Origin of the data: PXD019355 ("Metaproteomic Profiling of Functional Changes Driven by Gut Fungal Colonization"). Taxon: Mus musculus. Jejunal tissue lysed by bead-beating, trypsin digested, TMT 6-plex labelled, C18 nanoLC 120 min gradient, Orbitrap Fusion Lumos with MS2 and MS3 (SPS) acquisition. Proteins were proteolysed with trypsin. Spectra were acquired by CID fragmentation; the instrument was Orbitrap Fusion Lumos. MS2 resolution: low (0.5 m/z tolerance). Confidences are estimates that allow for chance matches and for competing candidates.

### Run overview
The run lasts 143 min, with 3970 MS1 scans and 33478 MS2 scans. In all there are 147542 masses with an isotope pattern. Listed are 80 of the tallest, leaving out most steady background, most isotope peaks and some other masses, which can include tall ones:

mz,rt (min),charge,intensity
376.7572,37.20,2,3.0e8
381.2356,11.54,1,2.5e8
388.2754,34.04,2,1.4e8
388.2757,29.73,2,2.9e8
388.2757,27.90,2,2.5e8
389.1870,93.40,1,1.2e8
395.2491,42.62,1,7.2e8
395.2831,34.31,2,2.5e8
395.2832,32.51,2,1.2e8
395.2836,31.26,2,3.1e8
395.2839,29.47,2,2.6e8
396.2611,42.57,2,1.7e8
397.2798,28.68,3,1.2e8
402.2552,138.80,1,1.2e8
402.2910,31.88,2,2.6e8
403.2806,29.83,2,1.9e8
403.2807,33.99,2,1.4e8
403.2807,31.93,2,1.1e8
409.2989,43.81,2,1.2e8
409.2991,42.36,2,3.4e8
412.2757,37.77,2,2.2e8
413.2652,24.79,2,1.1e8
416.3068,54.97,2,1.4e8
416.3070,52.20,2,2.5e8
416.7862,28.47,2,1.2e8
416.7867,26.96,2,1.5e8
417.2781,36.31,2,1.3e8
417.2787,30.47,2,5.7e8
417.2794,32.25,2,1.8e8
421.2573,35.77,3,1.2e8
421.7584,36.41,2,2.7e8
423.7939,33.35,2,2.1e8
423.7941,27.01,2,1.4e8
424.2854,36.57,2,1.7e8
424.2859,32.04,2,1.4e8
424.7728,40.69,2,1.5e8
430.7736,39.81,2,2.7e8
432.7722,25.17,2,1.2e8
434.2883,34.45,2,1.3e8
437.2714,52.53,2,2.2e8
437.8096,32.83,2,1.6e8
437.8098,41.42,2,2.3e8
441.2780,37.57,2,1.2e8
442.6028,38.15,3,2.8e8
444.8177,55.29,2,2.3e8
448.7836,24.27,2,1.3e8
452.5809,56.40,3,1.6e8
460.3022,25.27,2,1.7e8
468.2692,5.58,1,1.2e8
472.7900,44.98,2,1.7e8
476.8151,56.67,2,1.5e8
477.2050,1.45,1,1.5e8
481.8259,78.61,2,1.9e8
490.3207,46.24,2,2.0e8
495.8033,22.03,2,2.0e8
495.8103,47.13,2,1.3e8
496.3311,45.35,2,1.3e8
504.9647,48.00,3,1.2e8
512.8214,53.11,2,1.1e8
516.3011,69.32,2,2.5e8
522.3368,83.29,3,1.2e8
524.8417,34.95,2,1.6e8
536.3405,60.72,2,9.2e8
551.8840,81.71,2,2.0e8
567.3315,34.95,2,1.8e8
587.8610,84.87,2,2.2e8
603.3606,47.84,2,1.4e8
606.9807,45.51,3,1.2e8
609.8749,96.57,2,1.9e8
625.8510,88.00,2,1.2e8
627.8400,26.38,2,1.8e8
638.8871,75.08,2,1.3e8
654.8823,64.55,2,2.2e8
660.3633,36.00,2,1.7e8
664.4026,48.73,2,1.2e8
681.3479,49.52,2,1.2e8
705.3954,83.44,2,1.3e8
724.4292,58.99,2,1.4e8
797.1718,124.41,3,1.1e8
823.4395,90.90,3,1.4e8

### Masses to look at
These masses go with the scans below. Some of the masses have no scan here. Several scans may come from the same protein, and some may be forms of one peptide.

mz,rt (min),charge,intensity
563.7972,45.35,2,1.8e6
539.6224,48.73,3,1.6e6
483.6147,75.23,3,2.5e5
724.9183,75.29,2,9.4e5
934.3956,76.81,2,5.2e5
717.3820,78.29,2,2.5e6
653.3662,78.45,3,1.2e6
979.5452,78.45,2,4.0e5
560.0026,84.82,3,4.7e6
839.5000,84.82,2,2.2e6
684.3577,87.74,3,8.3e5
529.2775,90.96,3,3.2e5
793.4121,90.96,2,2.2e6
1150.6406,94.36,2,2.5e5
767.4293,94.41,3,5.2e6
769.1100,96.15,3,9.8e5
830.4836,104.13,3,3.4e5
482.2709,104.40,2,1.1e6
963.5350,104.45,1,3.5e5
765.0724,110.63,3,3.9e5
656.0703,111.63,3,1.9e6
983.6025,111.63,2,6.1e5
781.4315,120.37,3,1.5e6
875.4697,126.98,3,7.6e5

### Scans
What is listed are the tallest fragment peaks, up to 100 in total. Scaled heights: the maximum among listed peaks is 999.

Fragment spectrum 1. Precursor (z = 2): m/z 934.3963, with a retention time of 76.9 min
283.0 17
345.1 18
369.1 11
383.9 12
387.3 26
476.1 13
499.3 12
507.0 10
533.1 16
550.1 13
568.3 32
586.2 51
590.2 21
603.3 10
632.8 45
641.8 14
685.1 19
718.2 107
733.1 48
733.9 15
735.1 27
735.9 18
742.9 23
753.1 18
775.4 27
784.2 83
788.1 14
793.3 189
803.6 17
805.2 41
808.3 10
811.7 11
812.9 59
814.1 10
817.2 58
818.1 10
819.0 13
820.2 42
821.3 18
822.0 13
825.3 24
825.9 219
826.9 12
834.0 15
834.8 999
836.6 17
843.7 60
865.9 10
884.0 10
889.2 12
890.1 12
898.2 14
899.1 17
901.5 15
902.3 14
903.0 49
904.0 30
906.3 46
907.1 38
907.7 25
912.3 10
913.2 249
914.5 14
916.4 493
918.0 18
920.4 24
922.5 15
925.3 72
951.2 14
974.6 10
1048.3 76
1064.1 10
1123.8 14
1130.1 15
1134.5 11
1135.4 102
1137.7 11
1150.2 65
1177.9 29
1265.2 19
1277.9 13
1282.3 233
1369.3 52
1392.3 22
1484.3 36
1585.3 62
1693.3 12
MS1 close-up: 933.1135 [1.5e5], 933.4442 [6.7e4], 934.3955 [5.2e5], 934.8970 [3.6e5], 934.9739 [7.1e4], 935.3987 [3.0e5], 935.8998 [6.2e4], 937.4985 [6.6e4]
Shortlist:
- (tmt)-DMGGQSENSFSDTTY (0.98)
Annotated peaks: 916.4 -> b7-H2O | 1282.3 -> b10 | 718.2 -> b5 | 1135.4 -> b9 | 1048.3 -> b8 | 925.3 -> p-H2O^2 | 1150.2 -> y10 | 1585.3 -> b13 | 1369.3 -> b11 | 586.2 -> y5 | 733.1 -> y6 | 906.3 -> a7 | 820.2 -> y7 | 805.2 -> b6 | 1484.3 -> b12 | 1392.3 -> y13 | 590.2 -> b4 | 821.3 -> y7 iso1 | 733.9 -> y6 iso1

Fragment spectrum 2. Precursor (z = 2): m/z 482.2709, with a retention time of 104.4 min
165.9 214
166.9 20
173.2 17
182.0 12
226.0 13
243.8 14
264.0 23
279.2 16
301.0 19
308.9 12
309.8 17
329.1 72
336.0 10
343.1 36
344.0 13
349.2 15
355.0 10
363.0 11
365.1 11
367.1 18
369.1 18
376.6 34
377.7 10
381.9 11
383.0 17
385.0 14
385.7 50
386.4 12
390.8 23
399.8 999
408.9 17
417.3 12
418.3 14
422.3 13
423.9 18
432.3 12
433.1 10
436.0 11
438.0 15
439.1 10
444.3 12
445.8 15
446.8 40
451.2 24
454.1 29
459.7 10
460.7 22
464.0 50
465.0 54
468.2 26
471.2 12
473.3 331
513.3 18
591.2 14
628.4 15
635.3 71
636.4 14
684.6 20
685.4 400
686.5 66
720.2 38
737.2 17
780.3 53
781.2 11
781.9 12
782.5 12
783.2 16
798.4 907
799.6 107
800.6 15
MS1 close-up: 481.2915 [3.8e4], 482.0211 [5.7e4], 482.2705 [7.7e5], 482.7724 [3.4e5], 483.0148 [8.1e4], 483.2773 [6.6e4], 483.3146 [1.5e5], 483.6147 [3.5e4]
Shortlist:
- (tmt)-VPSDGLF (0.95)
Annotated peaks: 798.4 -> b6 | 685.4 -> b5 | 473.3 -> p-H2O^2 | 165.9 -> y1 | 799.6 -> b6 iso1 | 329.1 -> b1 | 635.3 -> y6 | 686.5 -> b5 iso1 | 780.3 -> b6-H2O | 451.2 -> y4 | 636.4 -> y6 iso1 | 781.2 -> b6-H2O iso1

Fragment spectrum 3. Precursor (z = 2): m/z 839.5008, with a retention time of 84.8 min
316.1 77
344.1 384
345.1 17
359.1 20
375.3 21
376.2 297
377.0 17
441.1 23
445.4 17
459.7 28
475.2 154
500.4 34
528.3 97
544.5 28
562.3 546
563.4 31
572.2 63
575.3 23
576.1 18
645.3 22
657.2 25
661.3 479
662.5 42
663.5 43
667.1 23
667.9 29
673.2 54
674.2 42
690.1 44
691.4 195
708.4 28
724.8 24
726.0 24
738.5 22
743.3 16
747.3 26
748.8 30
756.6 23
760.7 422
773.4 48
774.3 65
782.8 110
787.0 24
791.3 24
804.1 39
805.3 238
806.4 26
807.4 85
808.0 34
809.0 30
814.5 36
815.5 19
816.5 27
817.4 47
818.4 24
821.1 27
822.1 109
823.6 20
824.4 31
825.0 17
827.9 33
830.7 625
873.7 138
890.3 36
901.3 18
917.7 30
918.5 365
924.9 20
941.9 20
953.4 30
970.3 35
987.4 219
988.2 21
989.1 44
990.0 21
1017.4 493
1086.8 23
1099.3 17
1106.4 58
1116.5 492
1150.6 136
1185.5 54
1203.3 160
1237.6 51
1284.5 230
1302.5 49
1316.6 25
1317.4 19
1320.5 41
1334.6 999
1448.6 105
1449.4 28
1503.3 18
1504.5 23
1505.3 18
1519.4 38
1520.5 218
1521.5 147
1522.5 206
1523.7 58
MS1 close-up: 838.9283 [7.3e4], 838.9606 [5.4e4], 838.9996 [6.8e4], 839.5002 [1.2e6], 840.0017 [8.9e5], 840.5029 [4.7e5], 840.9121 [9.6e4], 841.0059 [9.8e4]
Shortlist:
- (tmt)-NPSYNLVVSVK(tmt) (0.99)
Annotated peaks: 1334.6 -> y10 | 830.7 -> p-H2O^2 | 562.3 -> y3 | 1017.4 -> b7 | 1116.5 -> b8 | 661.3 -> y4 | 344.1 -> b1 | 918.5 -> b6 | 376.2 -> y1 | 805.3 -> b5 | 1284.5 -> b10-H2O | 987.4 -> y7 | 691.4 -> b4 | 475.2 -> y2 | 873.7 -> y6 | 1150.6 -> y8 | 528.3 -> b3 | 316.1 -> a1 | 673.2 -> b4-H2O | 1185.5 -> b9-H2O | 1237.6 -> y9 | 662.5 -> y4 iso1 | 563.4 -> y3 iso1 | 667.9 -> y10^2 | 806.4 -> b5 iso1 | 1316.6 -> y10-H2O | 441.1 -> b2 | 359.1 -> y1-NH3 | 1317.4 -> y10-H2O iso1 | 377.0 -> y1 iso1

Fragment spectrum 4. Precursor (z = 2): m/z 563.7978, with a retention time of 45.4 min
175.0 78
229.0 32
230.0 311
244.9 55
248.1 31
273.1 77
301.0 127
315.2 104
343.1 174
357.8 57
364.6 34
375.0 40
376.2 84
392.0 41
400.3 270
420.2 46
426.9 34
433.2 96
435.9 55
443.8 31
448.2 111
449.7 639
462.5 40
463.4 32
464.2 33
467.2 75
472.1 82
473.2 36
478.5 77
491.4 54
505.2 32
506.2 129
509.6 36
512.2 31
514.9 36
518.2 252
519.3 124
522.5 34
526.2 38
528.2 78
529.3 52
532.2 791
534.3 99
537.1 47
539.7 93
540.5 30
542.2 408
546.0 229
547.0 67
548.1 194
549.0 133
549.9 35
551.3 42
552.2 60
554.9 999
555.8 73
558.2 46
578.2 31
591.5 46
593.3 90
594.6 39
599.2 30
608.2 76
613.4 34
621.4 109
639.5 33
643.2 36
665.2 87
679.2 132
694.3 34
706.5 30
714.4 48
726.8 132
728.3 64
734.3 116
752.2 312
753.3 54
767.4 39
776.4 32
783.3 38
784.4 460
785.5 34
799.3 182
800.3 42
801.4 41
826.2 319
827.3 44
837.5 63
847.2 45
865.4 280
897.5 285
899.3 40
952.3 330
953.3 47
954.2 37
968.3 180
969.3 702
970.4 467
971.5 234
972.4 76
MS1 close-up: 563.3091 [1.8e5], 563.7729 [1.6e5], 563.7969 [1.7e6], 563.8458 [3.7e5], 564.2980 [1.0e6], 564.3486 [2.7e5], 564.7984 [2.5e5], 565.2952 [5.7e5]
Shortlist:
- (tmt)-AFC(cam)GSLSR (0.99)
Annotated peaks: 554.9 -> p-H2O^2 | 952.3 -> b7 | 826.2 -> y7 | 752.2 -> b5 | 865.4 -> b6 | 679.2 -> y6 | 301.0 -> b1 | 448.2 -> b2 | 665.2 -> b4 | 175.0 -> y1 | 273.1 -> a1 | 608.2 -> b3 | 753.3 -> b5 iso1 | 953.3 -> b7 iso1 | 420.2 -> a2 | 827.3 -> y7 iso1 | 375.0 -> y3

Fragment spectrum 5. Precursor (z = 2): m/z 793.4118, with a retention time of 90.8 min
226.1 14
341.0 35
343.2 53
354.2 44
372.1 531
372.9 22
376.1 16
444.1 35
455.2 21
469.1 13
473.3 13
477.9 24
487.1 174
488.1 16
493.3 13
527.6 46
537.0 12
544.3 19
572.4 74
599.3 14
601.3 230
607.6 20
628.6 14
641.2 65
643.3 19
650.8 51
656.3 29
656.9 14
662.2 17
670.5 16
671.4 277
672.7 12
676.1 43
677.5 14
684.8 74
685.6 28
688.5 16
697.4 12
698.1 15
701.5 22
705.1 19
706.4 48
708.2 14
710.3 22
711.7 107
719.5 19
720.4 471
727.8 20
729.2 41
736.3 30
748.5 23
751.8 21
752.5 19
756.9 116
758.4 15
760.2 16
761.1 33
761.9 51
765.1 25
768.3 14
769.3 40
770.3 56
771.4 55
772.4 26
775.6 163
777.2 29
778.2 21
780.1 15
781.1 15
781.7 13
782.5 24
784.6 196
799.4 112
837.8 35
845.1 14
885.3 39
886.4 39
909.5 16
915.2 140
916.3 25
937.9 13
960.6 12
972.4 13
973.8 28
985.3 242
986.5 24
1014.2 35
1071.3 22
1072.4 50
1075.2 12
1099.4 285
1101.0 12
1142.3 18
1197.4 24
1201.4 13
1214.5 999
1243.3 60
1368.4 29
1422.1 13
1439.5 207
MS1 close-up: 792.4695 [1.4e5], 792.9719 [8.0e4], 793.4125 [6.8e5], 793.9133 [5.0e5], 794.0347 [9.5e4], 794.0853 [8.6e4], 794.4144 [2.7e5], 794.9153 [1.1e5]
Shortlist:
- (tmt)-ITQVQWNDPGAQ (0.99)
Annotated peaks: 1214.5 -> b8 | 372.1 -> y4 | 1099.4 -> b7 | 671.4 -> b4 | 985.3 -> b6 | 601.3 -> y6 | 1439.5 -> b11 | 784.6 -> p-H2O^2 | 487.1 -> y5 | 915.2 -> y8 | 799.4 -> b5 | 572.4 -> b3 | 1243.3 -> y11 | 770.3 -> y7-NH3 | 343.2 -> b1 | 354.2 -> y4-H2O | 769.3 -> y7-H2O | 444.1 -> b2 | 916.3 -> y8 iso1 | 986.5 -> b6 iso1 | 1197.4 -> b8-NH3 | 782.5 -> b5-NH3 | 372.9 -> y4 iso1 | 488.1 -> y5 iso1

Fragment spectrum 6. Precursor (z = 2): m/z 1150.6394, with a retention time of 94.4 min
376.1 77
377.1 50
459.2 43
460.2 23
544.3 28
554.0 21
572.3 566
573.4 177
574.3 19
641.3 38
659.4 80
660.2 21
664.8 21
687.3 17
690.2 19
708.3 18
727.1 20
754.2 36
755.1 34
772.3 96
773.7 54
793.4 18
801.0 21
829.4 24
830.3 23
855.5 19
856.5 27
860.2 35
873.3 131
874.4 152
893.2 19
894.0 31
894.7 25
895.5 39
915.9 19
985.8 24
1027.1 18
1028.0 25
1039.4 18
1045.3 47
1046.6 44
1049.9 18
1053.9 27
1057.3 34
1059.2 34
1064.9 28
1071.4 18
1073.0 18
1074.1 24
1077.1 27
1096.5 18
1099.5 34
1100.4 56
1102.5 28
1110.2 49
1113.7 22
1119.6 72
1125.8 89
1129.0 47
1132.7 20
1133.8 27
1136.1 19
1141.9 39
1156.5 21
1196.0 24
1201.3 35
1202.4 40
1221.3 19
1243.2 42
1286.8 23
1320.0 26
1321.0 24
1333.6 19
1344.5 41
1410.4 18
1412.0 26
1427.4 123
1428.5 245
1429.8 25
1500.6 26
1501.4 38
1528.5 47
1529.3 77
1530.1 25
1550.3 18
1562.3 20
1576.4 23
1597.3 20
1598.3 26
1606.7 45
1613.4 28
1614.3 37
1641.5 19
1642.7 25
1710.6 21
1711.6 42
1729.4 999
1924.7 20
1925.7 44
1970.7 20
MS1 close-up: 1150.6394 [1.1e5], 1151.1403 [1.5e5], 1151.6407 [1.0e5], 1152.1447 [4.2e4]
Shortlist:
- (tmt)-TGAISLTPEGSQELDPVK(tmt) (0.99)
Annotated peaks: 572.3 -> y3 or b4 | 873.3 -> b7 | 1427.4 -> y11 | 772.3 -> b6 | 659.4 -> b5 | 376.1 -> y1 | 459.2 -> b3 | 641.3 -> b5-H2O | 754.2 -> b6-H2O | 1099.5 -> b9 | 1057.3 -> y7 | 544.3 -> a4 | 1500.6 -> b13 | 660.2 -> b5 iso1 | 1156.5 -> b10 | 1924.7 -> b17 | 687.3 -> y4

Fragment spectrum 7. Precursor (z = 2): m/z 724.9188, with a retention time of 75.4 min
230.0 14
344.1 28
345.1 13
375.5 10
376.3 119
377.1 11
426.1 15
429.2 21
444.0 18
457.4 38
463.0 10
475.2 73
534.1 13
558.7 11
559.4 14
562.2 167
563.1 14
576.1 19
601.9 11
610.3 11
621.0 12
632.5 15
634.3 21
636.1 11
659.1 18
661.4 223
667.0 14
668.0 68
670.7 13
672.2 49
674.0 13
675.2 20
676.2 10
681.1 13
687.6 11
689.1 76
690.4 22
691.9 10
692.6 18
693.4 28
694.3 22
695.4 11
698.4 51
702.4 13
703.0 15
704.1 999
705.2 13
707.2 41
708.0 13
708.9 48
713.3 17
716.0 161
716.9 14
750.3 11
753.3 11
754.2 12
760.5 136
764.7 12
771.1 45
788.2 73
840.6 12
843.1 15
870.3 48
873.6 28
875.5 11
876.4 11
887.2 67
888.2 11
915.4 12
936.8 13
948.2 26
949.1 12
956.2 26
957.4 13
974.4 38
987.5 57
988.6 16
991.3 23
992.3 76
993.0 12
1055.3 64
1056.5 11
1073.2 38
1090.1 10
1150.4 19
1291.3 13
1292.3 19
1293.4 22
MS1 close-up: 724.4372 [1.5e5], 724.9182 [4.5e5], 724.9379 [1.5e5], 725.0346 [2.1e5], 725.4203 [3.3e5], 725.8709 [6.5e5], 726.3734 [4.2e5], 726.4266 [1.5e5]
Against scan 3, the neutral mass is about 229.16 Da lighter. Recurring here: that scan's y1, y2, y3, y4, y6, y7 and y10^2. Moved by the same mass: that scan's b6 to 689.1, b7 to 788.2, b8 to 887.2.
Shortlist:
- NPSYNLVVSVK(tmt) (0.99)
Annotated peaks: 661.4 -> y4 | 562.2 -> y3 | 716.0 -> p-H2O^2 | 760.5 -> y5 | 376.3 -> y1 | 689.1 -> b6 | 475.2 -> y2 | 788.2 -> b7 | 668.0 -> y10^2 | 887.2 -> b8 | 1055.3 -> b10-H2O | 987.5 -> y7 | 672.2 -> b6-NH3 | 870.3 -> b8-NH3 | 771.1 -> b7-NH3 | 974.4 -> b9 | 873.6 -> y6 | 988.6 -> y7 iso1 | 563.1 -> y3 iso1 | 1056.5 -> b10-H2O iso1 | 377.1 -> y1 iso1 | 888.2 -> b8 iso1

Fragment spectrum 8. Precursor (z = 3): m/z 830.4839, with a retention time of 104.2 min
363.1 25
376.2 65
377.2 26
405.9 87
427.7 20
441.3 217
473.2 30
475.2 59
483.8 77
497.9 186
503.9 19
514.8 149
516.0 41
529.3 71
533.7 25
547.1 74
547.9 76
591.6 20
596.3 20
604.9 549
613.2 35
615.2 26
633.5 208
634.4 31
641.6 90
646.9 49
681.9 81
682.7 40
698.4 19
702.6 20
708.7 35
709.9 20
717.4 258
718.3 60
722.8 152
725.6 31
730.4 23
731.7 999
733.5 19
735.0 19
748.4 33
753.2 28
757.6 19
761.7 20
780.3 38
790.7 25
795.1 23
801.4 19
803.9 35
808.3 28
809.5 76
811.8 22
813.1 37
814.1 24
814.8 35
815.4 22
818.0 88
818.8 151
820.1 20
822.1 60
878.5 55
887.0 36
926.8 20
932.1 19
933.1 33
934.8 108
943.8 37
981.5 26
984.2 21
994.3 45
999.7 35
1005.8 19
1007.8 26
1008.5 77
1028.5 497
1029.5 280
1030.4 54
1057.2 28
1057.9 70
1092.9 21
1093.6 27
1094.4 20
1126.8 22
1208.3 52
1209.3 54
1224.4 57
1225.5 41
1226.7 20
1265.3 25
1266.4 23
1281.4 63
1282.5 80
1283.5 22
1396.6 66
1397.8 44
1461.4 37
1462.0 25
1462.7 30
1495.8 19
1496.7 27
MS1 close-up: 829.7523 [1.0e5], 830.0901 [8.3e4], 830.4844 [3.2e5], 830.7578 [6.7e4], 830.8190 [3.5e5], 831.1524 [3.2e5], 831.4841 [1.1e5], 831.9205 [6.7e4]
Shortlist:
- (tmt)-ALDSHGAIVDGPVPITIEVK(tmt) (0.99)
Annotated peaks: 731.7 -> b13^2 | 604.9 -> b10^2 | 1028.5 -> y7 | 1029.5 -> y7 iso1 | 717.4 -> y4 | 441.3 -> b7^2 | 633.5 -> b11^2 | 497.9 -> b8^2 | 722.8 -> b13-H2O^2 or b13-NH3^2 | 514.8 -> y7^2 | 934.8 -> b17-H2O^2 | 641.6 -> y10^2 | 405.9 -> b6^2 | 681.9 -> b12^2 | 529.3 -> b3 | 1396.6 -> y11 | 376.2 -> y1 | 718.3 -> y4 iso1 | 475.2 -> y2 | 1397.8 -> y11 iso1 | 887.0 -> b16^2 | 748.4 -> y12^2 | 1093.6 -> b9 | 1495.8 -> y12

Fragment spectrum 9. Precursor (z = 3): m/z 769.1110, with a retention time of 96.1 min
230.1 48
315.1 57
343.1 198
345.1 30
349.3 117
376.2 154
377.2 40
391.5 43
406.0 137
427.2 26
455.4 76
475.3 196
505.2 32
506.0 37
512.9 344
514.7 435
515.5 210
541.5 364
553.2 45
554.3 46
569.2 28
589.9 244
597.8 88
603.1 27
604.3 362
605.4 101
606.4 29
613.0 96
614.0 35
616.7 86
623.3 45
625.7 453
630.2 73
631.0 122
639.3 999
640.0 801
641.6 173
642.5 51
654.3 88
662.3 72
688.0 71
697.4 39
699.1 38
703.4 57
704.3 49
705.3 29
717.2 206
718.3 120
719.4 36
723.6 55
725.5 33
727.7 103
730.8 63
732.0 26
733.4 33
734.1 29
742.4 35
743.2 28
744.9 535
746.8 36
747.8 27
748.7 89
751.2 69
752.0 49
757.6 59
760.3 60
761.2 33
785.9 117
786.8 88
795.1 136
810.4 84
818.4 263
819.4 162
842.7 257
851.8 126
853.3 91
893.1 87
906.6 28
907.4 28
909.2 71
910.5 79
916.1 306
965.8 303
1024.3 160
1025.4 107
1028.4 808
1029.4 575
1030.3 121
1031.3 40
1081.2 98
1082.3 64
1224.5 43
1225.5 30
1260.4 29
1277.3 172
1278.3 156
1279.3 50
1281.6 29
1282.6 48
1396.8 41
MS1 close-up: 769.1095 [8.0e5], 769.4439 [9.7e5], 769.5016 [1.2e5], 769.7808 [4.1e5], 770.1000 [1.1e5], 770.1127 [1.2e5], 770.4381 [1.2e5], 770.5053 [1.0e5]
Compared with scan 8, this peptide measures about 184.12 Da lighter. Recurring here: that scan's y1, y2, y4, y7, y7^2, y10^2, y11 and y12^2. Moved by the same mass, divided by the ion's charge: that scan's b3 to 345.1 (b1 here), b7^2 to 349.3 (b5^2 here), b8^2 to 406.0 (b6^2 here), b9 to 909.2 (b7 here), b10^2 to 512.9 (b8^2 here).
Shortlist:
- (tmt)-DSHGAIVDGPVPITIEVK(tmt) (0.99)
Annotated peaks: 639.3 -> b11^2 | 1028.4 -> y7 | 1029.4 -> y7 iso1 | 744.9 -> b13^2 | 625.7 -> y16^3 | 514.7 -> y7^2 | 541.5 -> b9^2 | 604.3 -> y3 | 512.9 -> b8^2 | 916.1 -> b16^2 | 965.8 -> b17^2 | 818.4 -> y5 | 589.9 -> b10^2 | 717.2 -> y4 | 475.3 -> y2 | 641.6 -> y10^2 | 1277.3 -> b11 | 819.4 -> y5 iso1 | 1024.3 -> b8 | 1278.3 -> b11 iso1 | 376.2 -> y1 | 406.0 -> b6^2 | 795.1 -> b14^2 | 851.8 -> b15^2 | 718.3 -> y4 iso1 | 349.3 -> b5^2 | 785.9 -> b14-H2O^2 | 1025.4 -> b8 iso1 | 605.4 -> y3 iso1 | 613.0 -> y9^2 | 748.7 -> y12^2 | 654.3 -> y17^3 | 810.4 -> b6 | 909.2 -> b7 | 1224.5 -> y9 | 1396.8 -> y11 | 377.2 -> y1 iso1 | 697.4 -> b5 | 345.1 -> b1 | 1225.5 -> y9 iso1 | 1281.6 -> y10 | 569.2 -> b3

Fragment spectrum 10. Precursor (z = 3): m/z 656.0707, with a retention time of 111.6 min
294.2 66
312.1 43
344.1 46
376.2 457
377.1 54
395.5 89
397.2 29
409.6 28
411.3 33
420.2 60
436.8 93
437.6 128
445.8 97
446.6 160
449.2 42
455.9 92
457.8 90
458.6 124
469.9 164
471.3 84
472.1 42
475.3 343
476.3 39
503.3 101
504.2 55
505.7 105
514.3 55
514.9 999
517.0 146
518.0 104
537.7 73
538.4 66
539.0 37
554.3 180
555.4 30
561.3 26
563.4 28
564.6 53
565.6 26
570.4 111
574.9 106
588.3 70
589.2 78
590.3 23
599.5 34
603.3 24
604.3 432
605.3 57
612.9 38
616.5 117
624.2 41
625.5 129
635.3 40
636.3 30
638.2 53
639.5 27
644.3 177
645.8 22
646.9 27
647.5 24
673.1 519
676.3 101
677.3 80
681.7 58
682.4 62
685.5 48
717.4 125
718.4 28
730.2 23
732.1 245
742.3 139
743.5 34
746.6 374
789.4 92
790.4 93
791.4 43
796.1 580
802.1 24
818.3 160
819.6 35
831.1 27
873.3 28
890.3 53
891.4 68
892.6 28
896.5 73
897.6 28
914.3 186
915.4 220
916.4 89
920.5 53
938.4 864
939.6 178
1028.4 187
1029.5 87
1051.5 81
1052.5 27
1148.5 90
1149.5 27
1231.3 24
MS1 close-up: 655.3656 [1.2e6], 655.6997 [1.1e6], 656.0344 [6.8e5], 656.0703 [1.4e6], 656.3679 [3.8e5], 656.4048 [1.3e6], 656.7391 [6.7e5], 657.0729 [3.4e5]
Against scan 9, the neutral mass is about 339.12 Da lighter. Shared peaks include scan 9's y1, y2, y3, y4, y5, y7^2 and y9^2. Moved by the same mass, divided by the ion's charge: scan 9's b6 to 471.3 (b3 here), b10^2 to 420.2 (b7^2 here), b11 to 938.4 (b8 here), b11^2 to 469.9 (b8^2 here), b13^2 to 574.9 (b10^2 here).
Shortlist:
- (tmt)-GAIVDGPVPITIEVK(tmt) (0.99)
Annotated peaks: 514.9 -> y7^2 | 938.4 -> b8 | 796.1 -> b14^2 | 673.1 -> b12-H2O^2 | 376.2 -> y1 | 604.3 -> y3 | 746.6 -> b13^2 | 475.3 -> y2 | 469.9 -> b8^2 | 818.3 -> y5 | 742.3 -> b6 | 625.5 -> b11^2 | 717.4 -> y4 | 616.5 -> b11-H2O^2 | 574.9 -> b10^2 | 505.7 -> y7-H2O^2 | 1148.5 -> b10 | 471.3 -> b3 | 420.2 -> b7^2 | 605.3 -> y3 iso1 | 377.1 -> y1 iso1 | 920.5 -> b8-H2O | 476.3 -> y2 iso1 | 612.9 -> y9^2 | 718.4 -> y4 iso1 | 1149.5 -> b10 iso1

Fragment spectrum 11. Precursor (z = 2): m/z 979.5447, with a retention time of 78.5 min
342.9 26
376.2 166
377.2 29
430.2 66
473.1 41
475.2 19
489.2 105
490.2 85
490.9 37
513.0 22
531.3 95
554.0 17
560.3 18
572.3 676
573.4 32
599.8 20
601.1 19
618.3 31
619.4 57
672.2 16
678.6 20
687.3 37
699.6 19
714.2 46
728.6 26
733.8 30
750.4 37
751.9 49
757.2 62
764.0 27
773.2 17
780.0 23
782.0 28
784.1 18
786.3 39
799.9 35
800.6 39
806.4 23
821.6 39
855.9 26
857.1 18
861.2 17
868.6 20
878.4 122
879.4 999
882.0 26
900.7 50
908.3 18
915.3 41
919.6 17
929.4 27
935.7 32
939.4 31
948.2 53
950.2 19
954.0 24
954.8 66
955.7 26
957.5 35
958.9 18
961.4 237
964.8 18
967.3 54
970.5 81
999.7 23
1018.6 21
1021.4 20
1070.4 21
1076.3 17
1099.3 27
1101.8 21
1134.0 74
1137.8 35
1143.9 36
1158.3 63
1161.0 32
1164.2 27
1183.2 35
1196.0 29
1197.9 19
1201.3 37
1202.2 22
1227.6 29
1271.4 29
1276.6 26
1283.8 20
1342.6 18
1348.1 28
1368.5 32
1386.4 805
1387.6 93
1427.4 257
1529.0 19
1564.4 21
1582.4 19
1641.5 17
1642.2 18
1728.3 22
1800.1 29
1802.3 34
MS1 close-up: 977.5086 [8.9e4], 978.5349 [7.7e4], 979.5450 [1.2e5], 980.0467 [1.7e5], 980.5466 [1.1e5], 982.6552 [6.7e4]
Compared with scan 6, the neutral mass is about 342.19 Da lighter. Shared peaks include that scan's y1, y4 and y11. Moved by the same mass: that scan's b6 to 430.2 (b2 here), b7 to 531.3 (b3 here), b9 to 757.2 (b5 here), b13 to 1158.3 (b9 here).
Shortlist:
- (tmt)-SLTPEGSQELDPVK(tmt) (0.99)
Annotated peaks: 1386.4 -> b11 | 572.3 -> y3 | 1427.4 -> y11 | 376.2 -> y1 | 531.3 -> b3 | 970.5 -> p-H2O^2 | 430.2 -> b2 | 1158.3 -> b9 | 757.2 -> b5 | 786.3 -> a6 | 687.3 -> y4 | 573.4 -> y3 iso1 | 1368.5 -> b11-H2O | 377.2 -> y1 iso1 | 1271.4 -> b10 | 929.4 -> y6 | 513.0 -> b3-H2O | 475.2 -> y2

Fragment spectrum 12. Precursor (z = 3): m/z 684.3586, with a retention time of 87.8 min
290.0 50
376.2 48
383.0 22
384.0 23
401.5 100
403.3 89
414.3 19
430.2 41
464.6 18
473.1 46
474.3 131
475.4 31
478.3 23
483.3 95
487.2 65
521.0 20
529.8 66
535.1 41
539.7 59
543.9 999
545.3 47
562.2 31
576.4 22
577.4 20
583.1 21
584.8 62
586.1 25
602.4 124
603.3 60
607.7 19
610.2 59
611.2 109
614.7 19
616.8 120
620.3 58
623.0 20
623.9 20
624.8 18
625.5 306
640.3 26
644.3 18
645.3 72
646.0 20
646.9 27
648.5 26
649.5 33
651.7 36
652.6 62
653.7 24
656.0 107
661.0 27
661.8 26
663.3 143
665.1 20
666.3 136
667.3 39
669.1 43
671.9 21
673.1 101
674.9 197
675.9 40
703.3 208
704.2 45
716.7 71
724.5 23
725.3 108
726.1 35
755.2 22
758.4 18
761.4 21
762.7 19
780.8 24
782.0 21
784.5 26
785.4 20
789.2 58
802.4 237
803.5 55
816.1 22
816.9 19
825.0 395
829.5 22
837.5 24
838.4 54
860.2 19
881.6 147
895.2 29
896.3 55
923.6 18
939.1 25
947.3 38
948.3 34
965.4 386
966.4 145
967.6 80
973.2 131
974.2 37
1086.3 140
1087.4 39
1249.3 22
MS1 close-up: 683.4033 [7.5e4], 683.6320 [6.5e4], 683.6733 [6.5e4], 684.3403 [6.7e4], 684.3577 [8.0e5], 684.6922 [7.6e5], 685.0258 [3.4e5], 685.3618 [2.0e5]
Shortlist:
- (tmt)-SIDQEGNIYVTQALDR (0.99)
Annotated peaks: 543.9 -> b8^2 | 825.0 -> b13^2 | 965.4 -> y8 | 625.5 -> y11^2 or b9^2 | 802.4 -> y7 or b5 | 703.3 -> y6 | 674.9 -> b10^2 | 881.6 -> b14^2 | 966.4 -> y8 iso1 | 1086.3 -> b8 | 666.3 -> b10-H2O^2 or b10-NH3^2 | 973.2 -> b7 | 474.3 -> y4 | 602.4 -> y5 | 725.3 -> b11^2 | 673.1 -> b4 | 483.3 -> y8^2 | 403.3 -> y3 | 603.3 -> y5 iso1 | 539.7 -> y9^2 | 290.0 -> y2 | 545.3 -> b3 | 704.2 -> y6 iso1 | 430.2 -> b2 | 1087.4 -> b8 iso1 | 974.2 -> b7 iso1 | 475.4 -> y4 iso1

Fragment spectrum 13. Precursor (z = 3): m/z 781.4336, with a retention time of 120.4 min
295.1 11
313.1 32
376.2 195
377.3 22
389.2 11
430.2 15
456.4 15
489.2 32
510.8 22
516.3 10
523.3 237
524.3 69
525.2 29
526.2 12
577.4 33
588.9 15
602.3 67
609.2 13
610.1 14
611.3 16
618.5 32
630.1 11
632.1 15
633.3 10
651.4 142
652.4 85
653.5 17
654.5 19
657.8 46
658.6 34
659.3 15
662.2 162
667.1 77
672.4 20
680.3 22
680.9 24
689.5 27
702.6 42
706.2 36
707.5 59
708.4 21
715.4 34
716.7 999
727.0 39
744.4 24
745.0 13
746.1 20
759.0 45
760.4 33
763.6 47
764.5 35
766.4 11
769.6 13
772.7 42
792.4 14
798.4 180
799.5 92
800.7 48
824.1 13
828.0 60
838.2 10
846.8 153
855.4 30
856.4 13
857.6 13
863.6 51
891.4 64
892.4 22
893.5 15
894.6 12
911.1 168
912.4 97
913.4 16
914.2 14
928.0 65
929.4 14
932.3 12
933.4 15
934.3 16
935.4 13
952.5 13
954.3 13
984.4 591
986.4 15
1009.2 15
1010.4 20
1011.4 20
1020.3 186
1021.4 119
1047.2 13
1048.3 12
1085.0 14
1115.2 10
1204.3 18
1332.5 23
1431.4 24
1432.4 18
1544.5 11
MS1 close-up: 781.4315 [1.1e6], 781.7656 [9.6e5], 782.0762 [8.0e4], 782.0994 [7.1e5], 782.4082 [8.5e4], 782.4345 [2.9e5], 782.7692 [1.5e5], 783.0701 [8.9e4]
Shortlist:
- (tmt)-SIFEGQEPSQVIFQFK(tmt) (0.99)
Annotated peaks: 716.7 -> b11^2 | 984.4 -> b15^2 | 523.3 -> y2 | 376.2 -> y1 | 1020.3 -> b7 | 798.4 -> y4 | 662.2 -> y9^2 | 846.8 -> b13^2 | 651.4 -> y3 | 1021.4 -> b7 iso1 | 799.5 -> y4 iso1 | 524.3 -> y2 iso1 | 891.4 -> b6 | 707.5 -> b11-H2O^2 | 657.8 -> b10-H2O^2 | 706.2 -> b4 | 577.4 -> b3 | 1332.5 -> b10 | 377.3 -> y1 iso1 | 892.4 -> b6 iso1

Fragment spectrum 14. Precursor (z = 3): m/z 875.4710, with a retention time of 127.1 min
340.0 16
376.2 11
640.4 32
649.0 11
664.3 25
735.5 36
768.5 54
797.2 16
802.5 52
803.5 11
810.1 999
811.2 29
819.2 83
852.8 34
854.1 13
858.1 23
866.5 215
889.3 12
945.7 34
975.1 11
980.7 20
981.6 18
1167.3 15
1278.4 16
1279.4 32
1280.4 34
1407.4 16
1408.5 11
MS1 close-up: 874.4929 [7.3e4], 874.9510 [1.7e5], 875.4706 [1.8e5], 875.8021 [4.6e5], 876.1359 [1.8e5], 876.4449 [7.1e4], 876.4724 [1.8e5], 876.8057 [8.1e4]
Shortlist:
- (tmt)-ALFQIPQTWFDAELAC(cam)QK(tmt) (0.60)
Annotated peaks: 802.5 -> b5 | 735.5 -> y4 | 945.7 -> b14^2 | 664.3 -> y3 | 803.5 -> b5 iso1

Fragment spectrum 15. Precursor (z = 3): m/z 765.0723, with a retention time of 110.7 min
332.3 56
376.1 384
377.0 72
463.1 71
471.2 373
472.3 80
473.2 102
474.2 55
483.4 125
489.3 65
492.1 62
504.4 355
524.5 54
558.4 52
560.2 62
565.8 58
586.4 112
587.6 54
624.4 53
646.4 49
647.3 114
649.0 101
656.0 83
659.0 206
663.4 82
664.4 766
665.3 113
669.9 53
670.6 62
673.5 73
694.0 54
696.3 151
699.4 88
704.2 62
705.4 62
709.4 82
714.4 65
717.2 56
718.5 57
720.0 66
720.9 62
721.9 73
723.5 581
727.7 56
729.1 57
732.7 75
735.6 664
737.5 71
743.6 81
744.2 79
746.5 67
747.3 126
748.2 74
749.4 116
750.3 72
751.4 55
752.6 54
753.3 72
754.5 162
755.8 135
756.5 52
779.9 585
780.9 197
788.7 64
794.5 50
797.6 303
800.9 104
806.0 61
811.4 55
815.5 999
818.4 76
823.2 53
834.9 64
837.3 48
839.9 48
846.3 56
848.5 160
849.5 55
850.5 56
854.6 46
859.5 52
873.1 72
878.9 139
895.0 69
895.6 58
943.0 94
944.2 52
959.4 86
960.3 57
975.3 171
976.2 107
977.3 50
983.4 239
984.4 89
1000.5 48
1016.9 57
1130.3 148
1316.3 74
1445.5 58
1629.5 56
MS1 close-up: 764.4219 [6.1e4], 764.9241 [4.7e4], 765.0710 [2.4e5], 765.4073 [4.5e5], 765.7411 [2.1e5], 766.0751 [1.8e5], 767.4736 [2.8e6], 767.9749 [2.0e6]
Shortlist:
- (tmt)-QIPQTWFDAELAC(cam)QK(tmt) (0.99)
Annotated peaks: 815.5 -> b12^2 | 664.4 -> y3 | 735.6 -> y4 | 779.9 -> b11^2 | 723.5 -> b10^2 | 376.1 -> y1 | 471.2 -> b2 | 504.4 -> y2 | 797.6 -> b5 | 983.4 -> b6 | 659.0 -> b9^2 | 848.5 -> y5 | 696.3 -> b4 | 1130.3 -> b7 | 749.4 -> y10^2 | 665.3 -> y3 iso1 | 984.4 -> b6 iso1 | 656.0 -> y9^2 | 472.3 -> b2 iso1 | 377.0 -> y1 iso1 | 565.8 -> b7^2 | 849.5 -> y5 iso1

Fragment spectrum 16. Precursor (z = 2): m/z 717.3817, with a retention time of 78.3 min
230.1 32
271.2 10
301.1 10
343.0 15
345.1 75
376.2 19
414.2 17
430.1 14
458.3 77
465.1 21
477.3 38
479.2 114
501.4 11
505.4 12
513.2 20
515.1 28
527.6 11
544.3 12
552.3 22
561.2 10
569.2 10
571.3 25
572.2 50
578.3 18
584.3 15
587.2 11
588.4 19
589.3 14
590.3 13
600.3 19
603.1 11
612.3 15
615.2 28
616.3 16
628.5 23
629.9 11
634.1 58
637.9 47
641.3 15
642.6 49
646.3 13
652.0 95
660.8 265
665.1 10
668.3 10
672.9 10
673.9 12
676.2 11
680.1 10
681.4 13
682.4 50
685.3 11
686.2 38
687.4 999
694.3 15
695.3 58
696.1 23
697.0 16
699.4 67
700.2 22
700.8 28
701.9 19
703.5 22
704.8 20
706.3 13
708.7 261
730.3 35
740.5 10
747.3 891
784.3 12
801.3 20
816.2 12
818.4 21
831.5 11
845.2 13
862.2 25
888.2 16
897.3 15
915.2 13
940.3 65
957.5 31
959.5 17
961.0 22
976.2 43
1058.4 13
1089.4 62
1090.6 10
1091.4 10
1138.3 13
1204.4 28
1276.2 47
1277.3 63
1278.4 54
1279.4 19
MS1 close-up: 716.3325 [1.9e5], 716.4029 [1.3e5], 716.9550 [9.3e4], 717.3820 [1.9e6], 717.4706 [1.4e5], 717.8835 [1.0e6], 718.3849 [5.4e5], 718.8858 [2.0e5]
Shortlist:
- (tmt)-DINDNRPTFL (0.99)
Annotated peaks: 687.4 -> b4 | 747.3 -> y6 | 479.2 -> b6^2 | 652.0 -> b9^2 | 458.3 -> b2 | 345.1 -> b1 | 940.3 -> b6-NH3 | 572.2 -> b3 | 477.3 -> y4 | 730.3 -> y6-NH3 | 957.5 -> b6 | 615.2 -> y5-H2O | 801.3 -> b5

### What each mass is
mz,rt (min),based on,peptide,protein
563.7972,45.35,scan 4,(tmt)-AFC(cam)GSLSR,Reg3b
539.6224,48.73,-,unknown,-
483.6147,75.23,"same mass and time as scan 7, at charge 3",NPSYNLVVSVK(tmt),Cdh17
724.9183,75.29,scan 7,NPSYNLVVSVK(tmt),Cdh17
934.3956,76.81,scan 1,(tmt)-DMGGQSENSFSDTTY,Cdh17
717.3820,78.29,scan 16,(tmt)-DINDNRPTFL,Cdh17
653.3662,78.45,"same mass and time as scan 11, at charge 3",(tmt)-SLTPEGSQELDPVK(tmt),Cdh17
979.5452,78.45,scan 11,(tmt)-SLTPEGSQELDPVK(tmt),Cdh17
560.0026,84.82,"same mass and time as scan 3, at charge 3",(tmt)-NPSYNLVVSVK(tmt),Cdh17
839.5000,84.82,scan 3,(tmt)-NPSYNLVVSVK(tmt),Cdh17
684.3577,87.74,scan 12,(tmt)-SIDQEGNIYVTQALDR,Cdh17
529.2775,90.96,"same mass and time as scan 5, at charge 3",(tmt)-ITQVQWNDPGAQ,Cdh17
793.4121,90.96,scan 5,(tmt)-ITQVQWNDPGAQ,Cdh17
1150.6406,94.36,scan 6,(tmt)-TGAISLTPEGSQELDPVK(tmt),Cdh17
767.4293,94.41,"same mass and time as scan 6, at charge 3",(tmt)-TGAISLTPEGSQELDPVK(tmt),Cdh17
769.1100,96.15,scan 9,(tmt)-DSHGAIVDGPVPITIEVK(tmt),Cdh17
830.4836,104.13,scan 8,(tmt)-ALDSHGAIVDGPVPITIEVK(tmt),Cdh17
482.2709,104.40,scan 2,(tmt)-VPSDGLF,Cdh17
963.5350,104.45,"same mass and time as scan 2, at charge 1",(tmt)-VPSDGLF,Cdh17
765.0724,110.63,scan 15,(tmt)-QIPQTWFDAELAC(cam)QK(tmt),Reg3b
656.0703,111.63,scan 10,(tmt)-GAIVDGPVPITIEVK(tmt),Cdh17
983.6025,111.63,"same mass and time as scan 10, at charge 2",(tmt)-GAIVDGPVPITIEVK(tmt),Cdh17
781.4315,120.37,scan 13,(tmt)-SIFEGQEPSQVIFQFK(tmt),Cdh17
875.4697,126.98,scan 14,(tmt)-ALFQIPQTWFDAELAC(cam)QK(tmt) (uncertain),"Reg3b, if the peptide is right"

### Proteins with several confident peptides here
- Scans 1, 2, 3, 5, 6, 7, 8, 9, 10, 11, 12, 13 and 16: 12 peptides of Cadherin-17 (Cdh17, Q9R100). These scans cover residues 36-51, 97-126, 185-228, 258-269, 284-299 and 387-393 of its 827 residues.
- Scans 4 and 15: 2 peptides of Regenerating islet-derived protein 3-beta (Reg3b, P35230). These scans cover residues 56-70 and 144-151 of its 175 residues. Scan 14 may belong here too.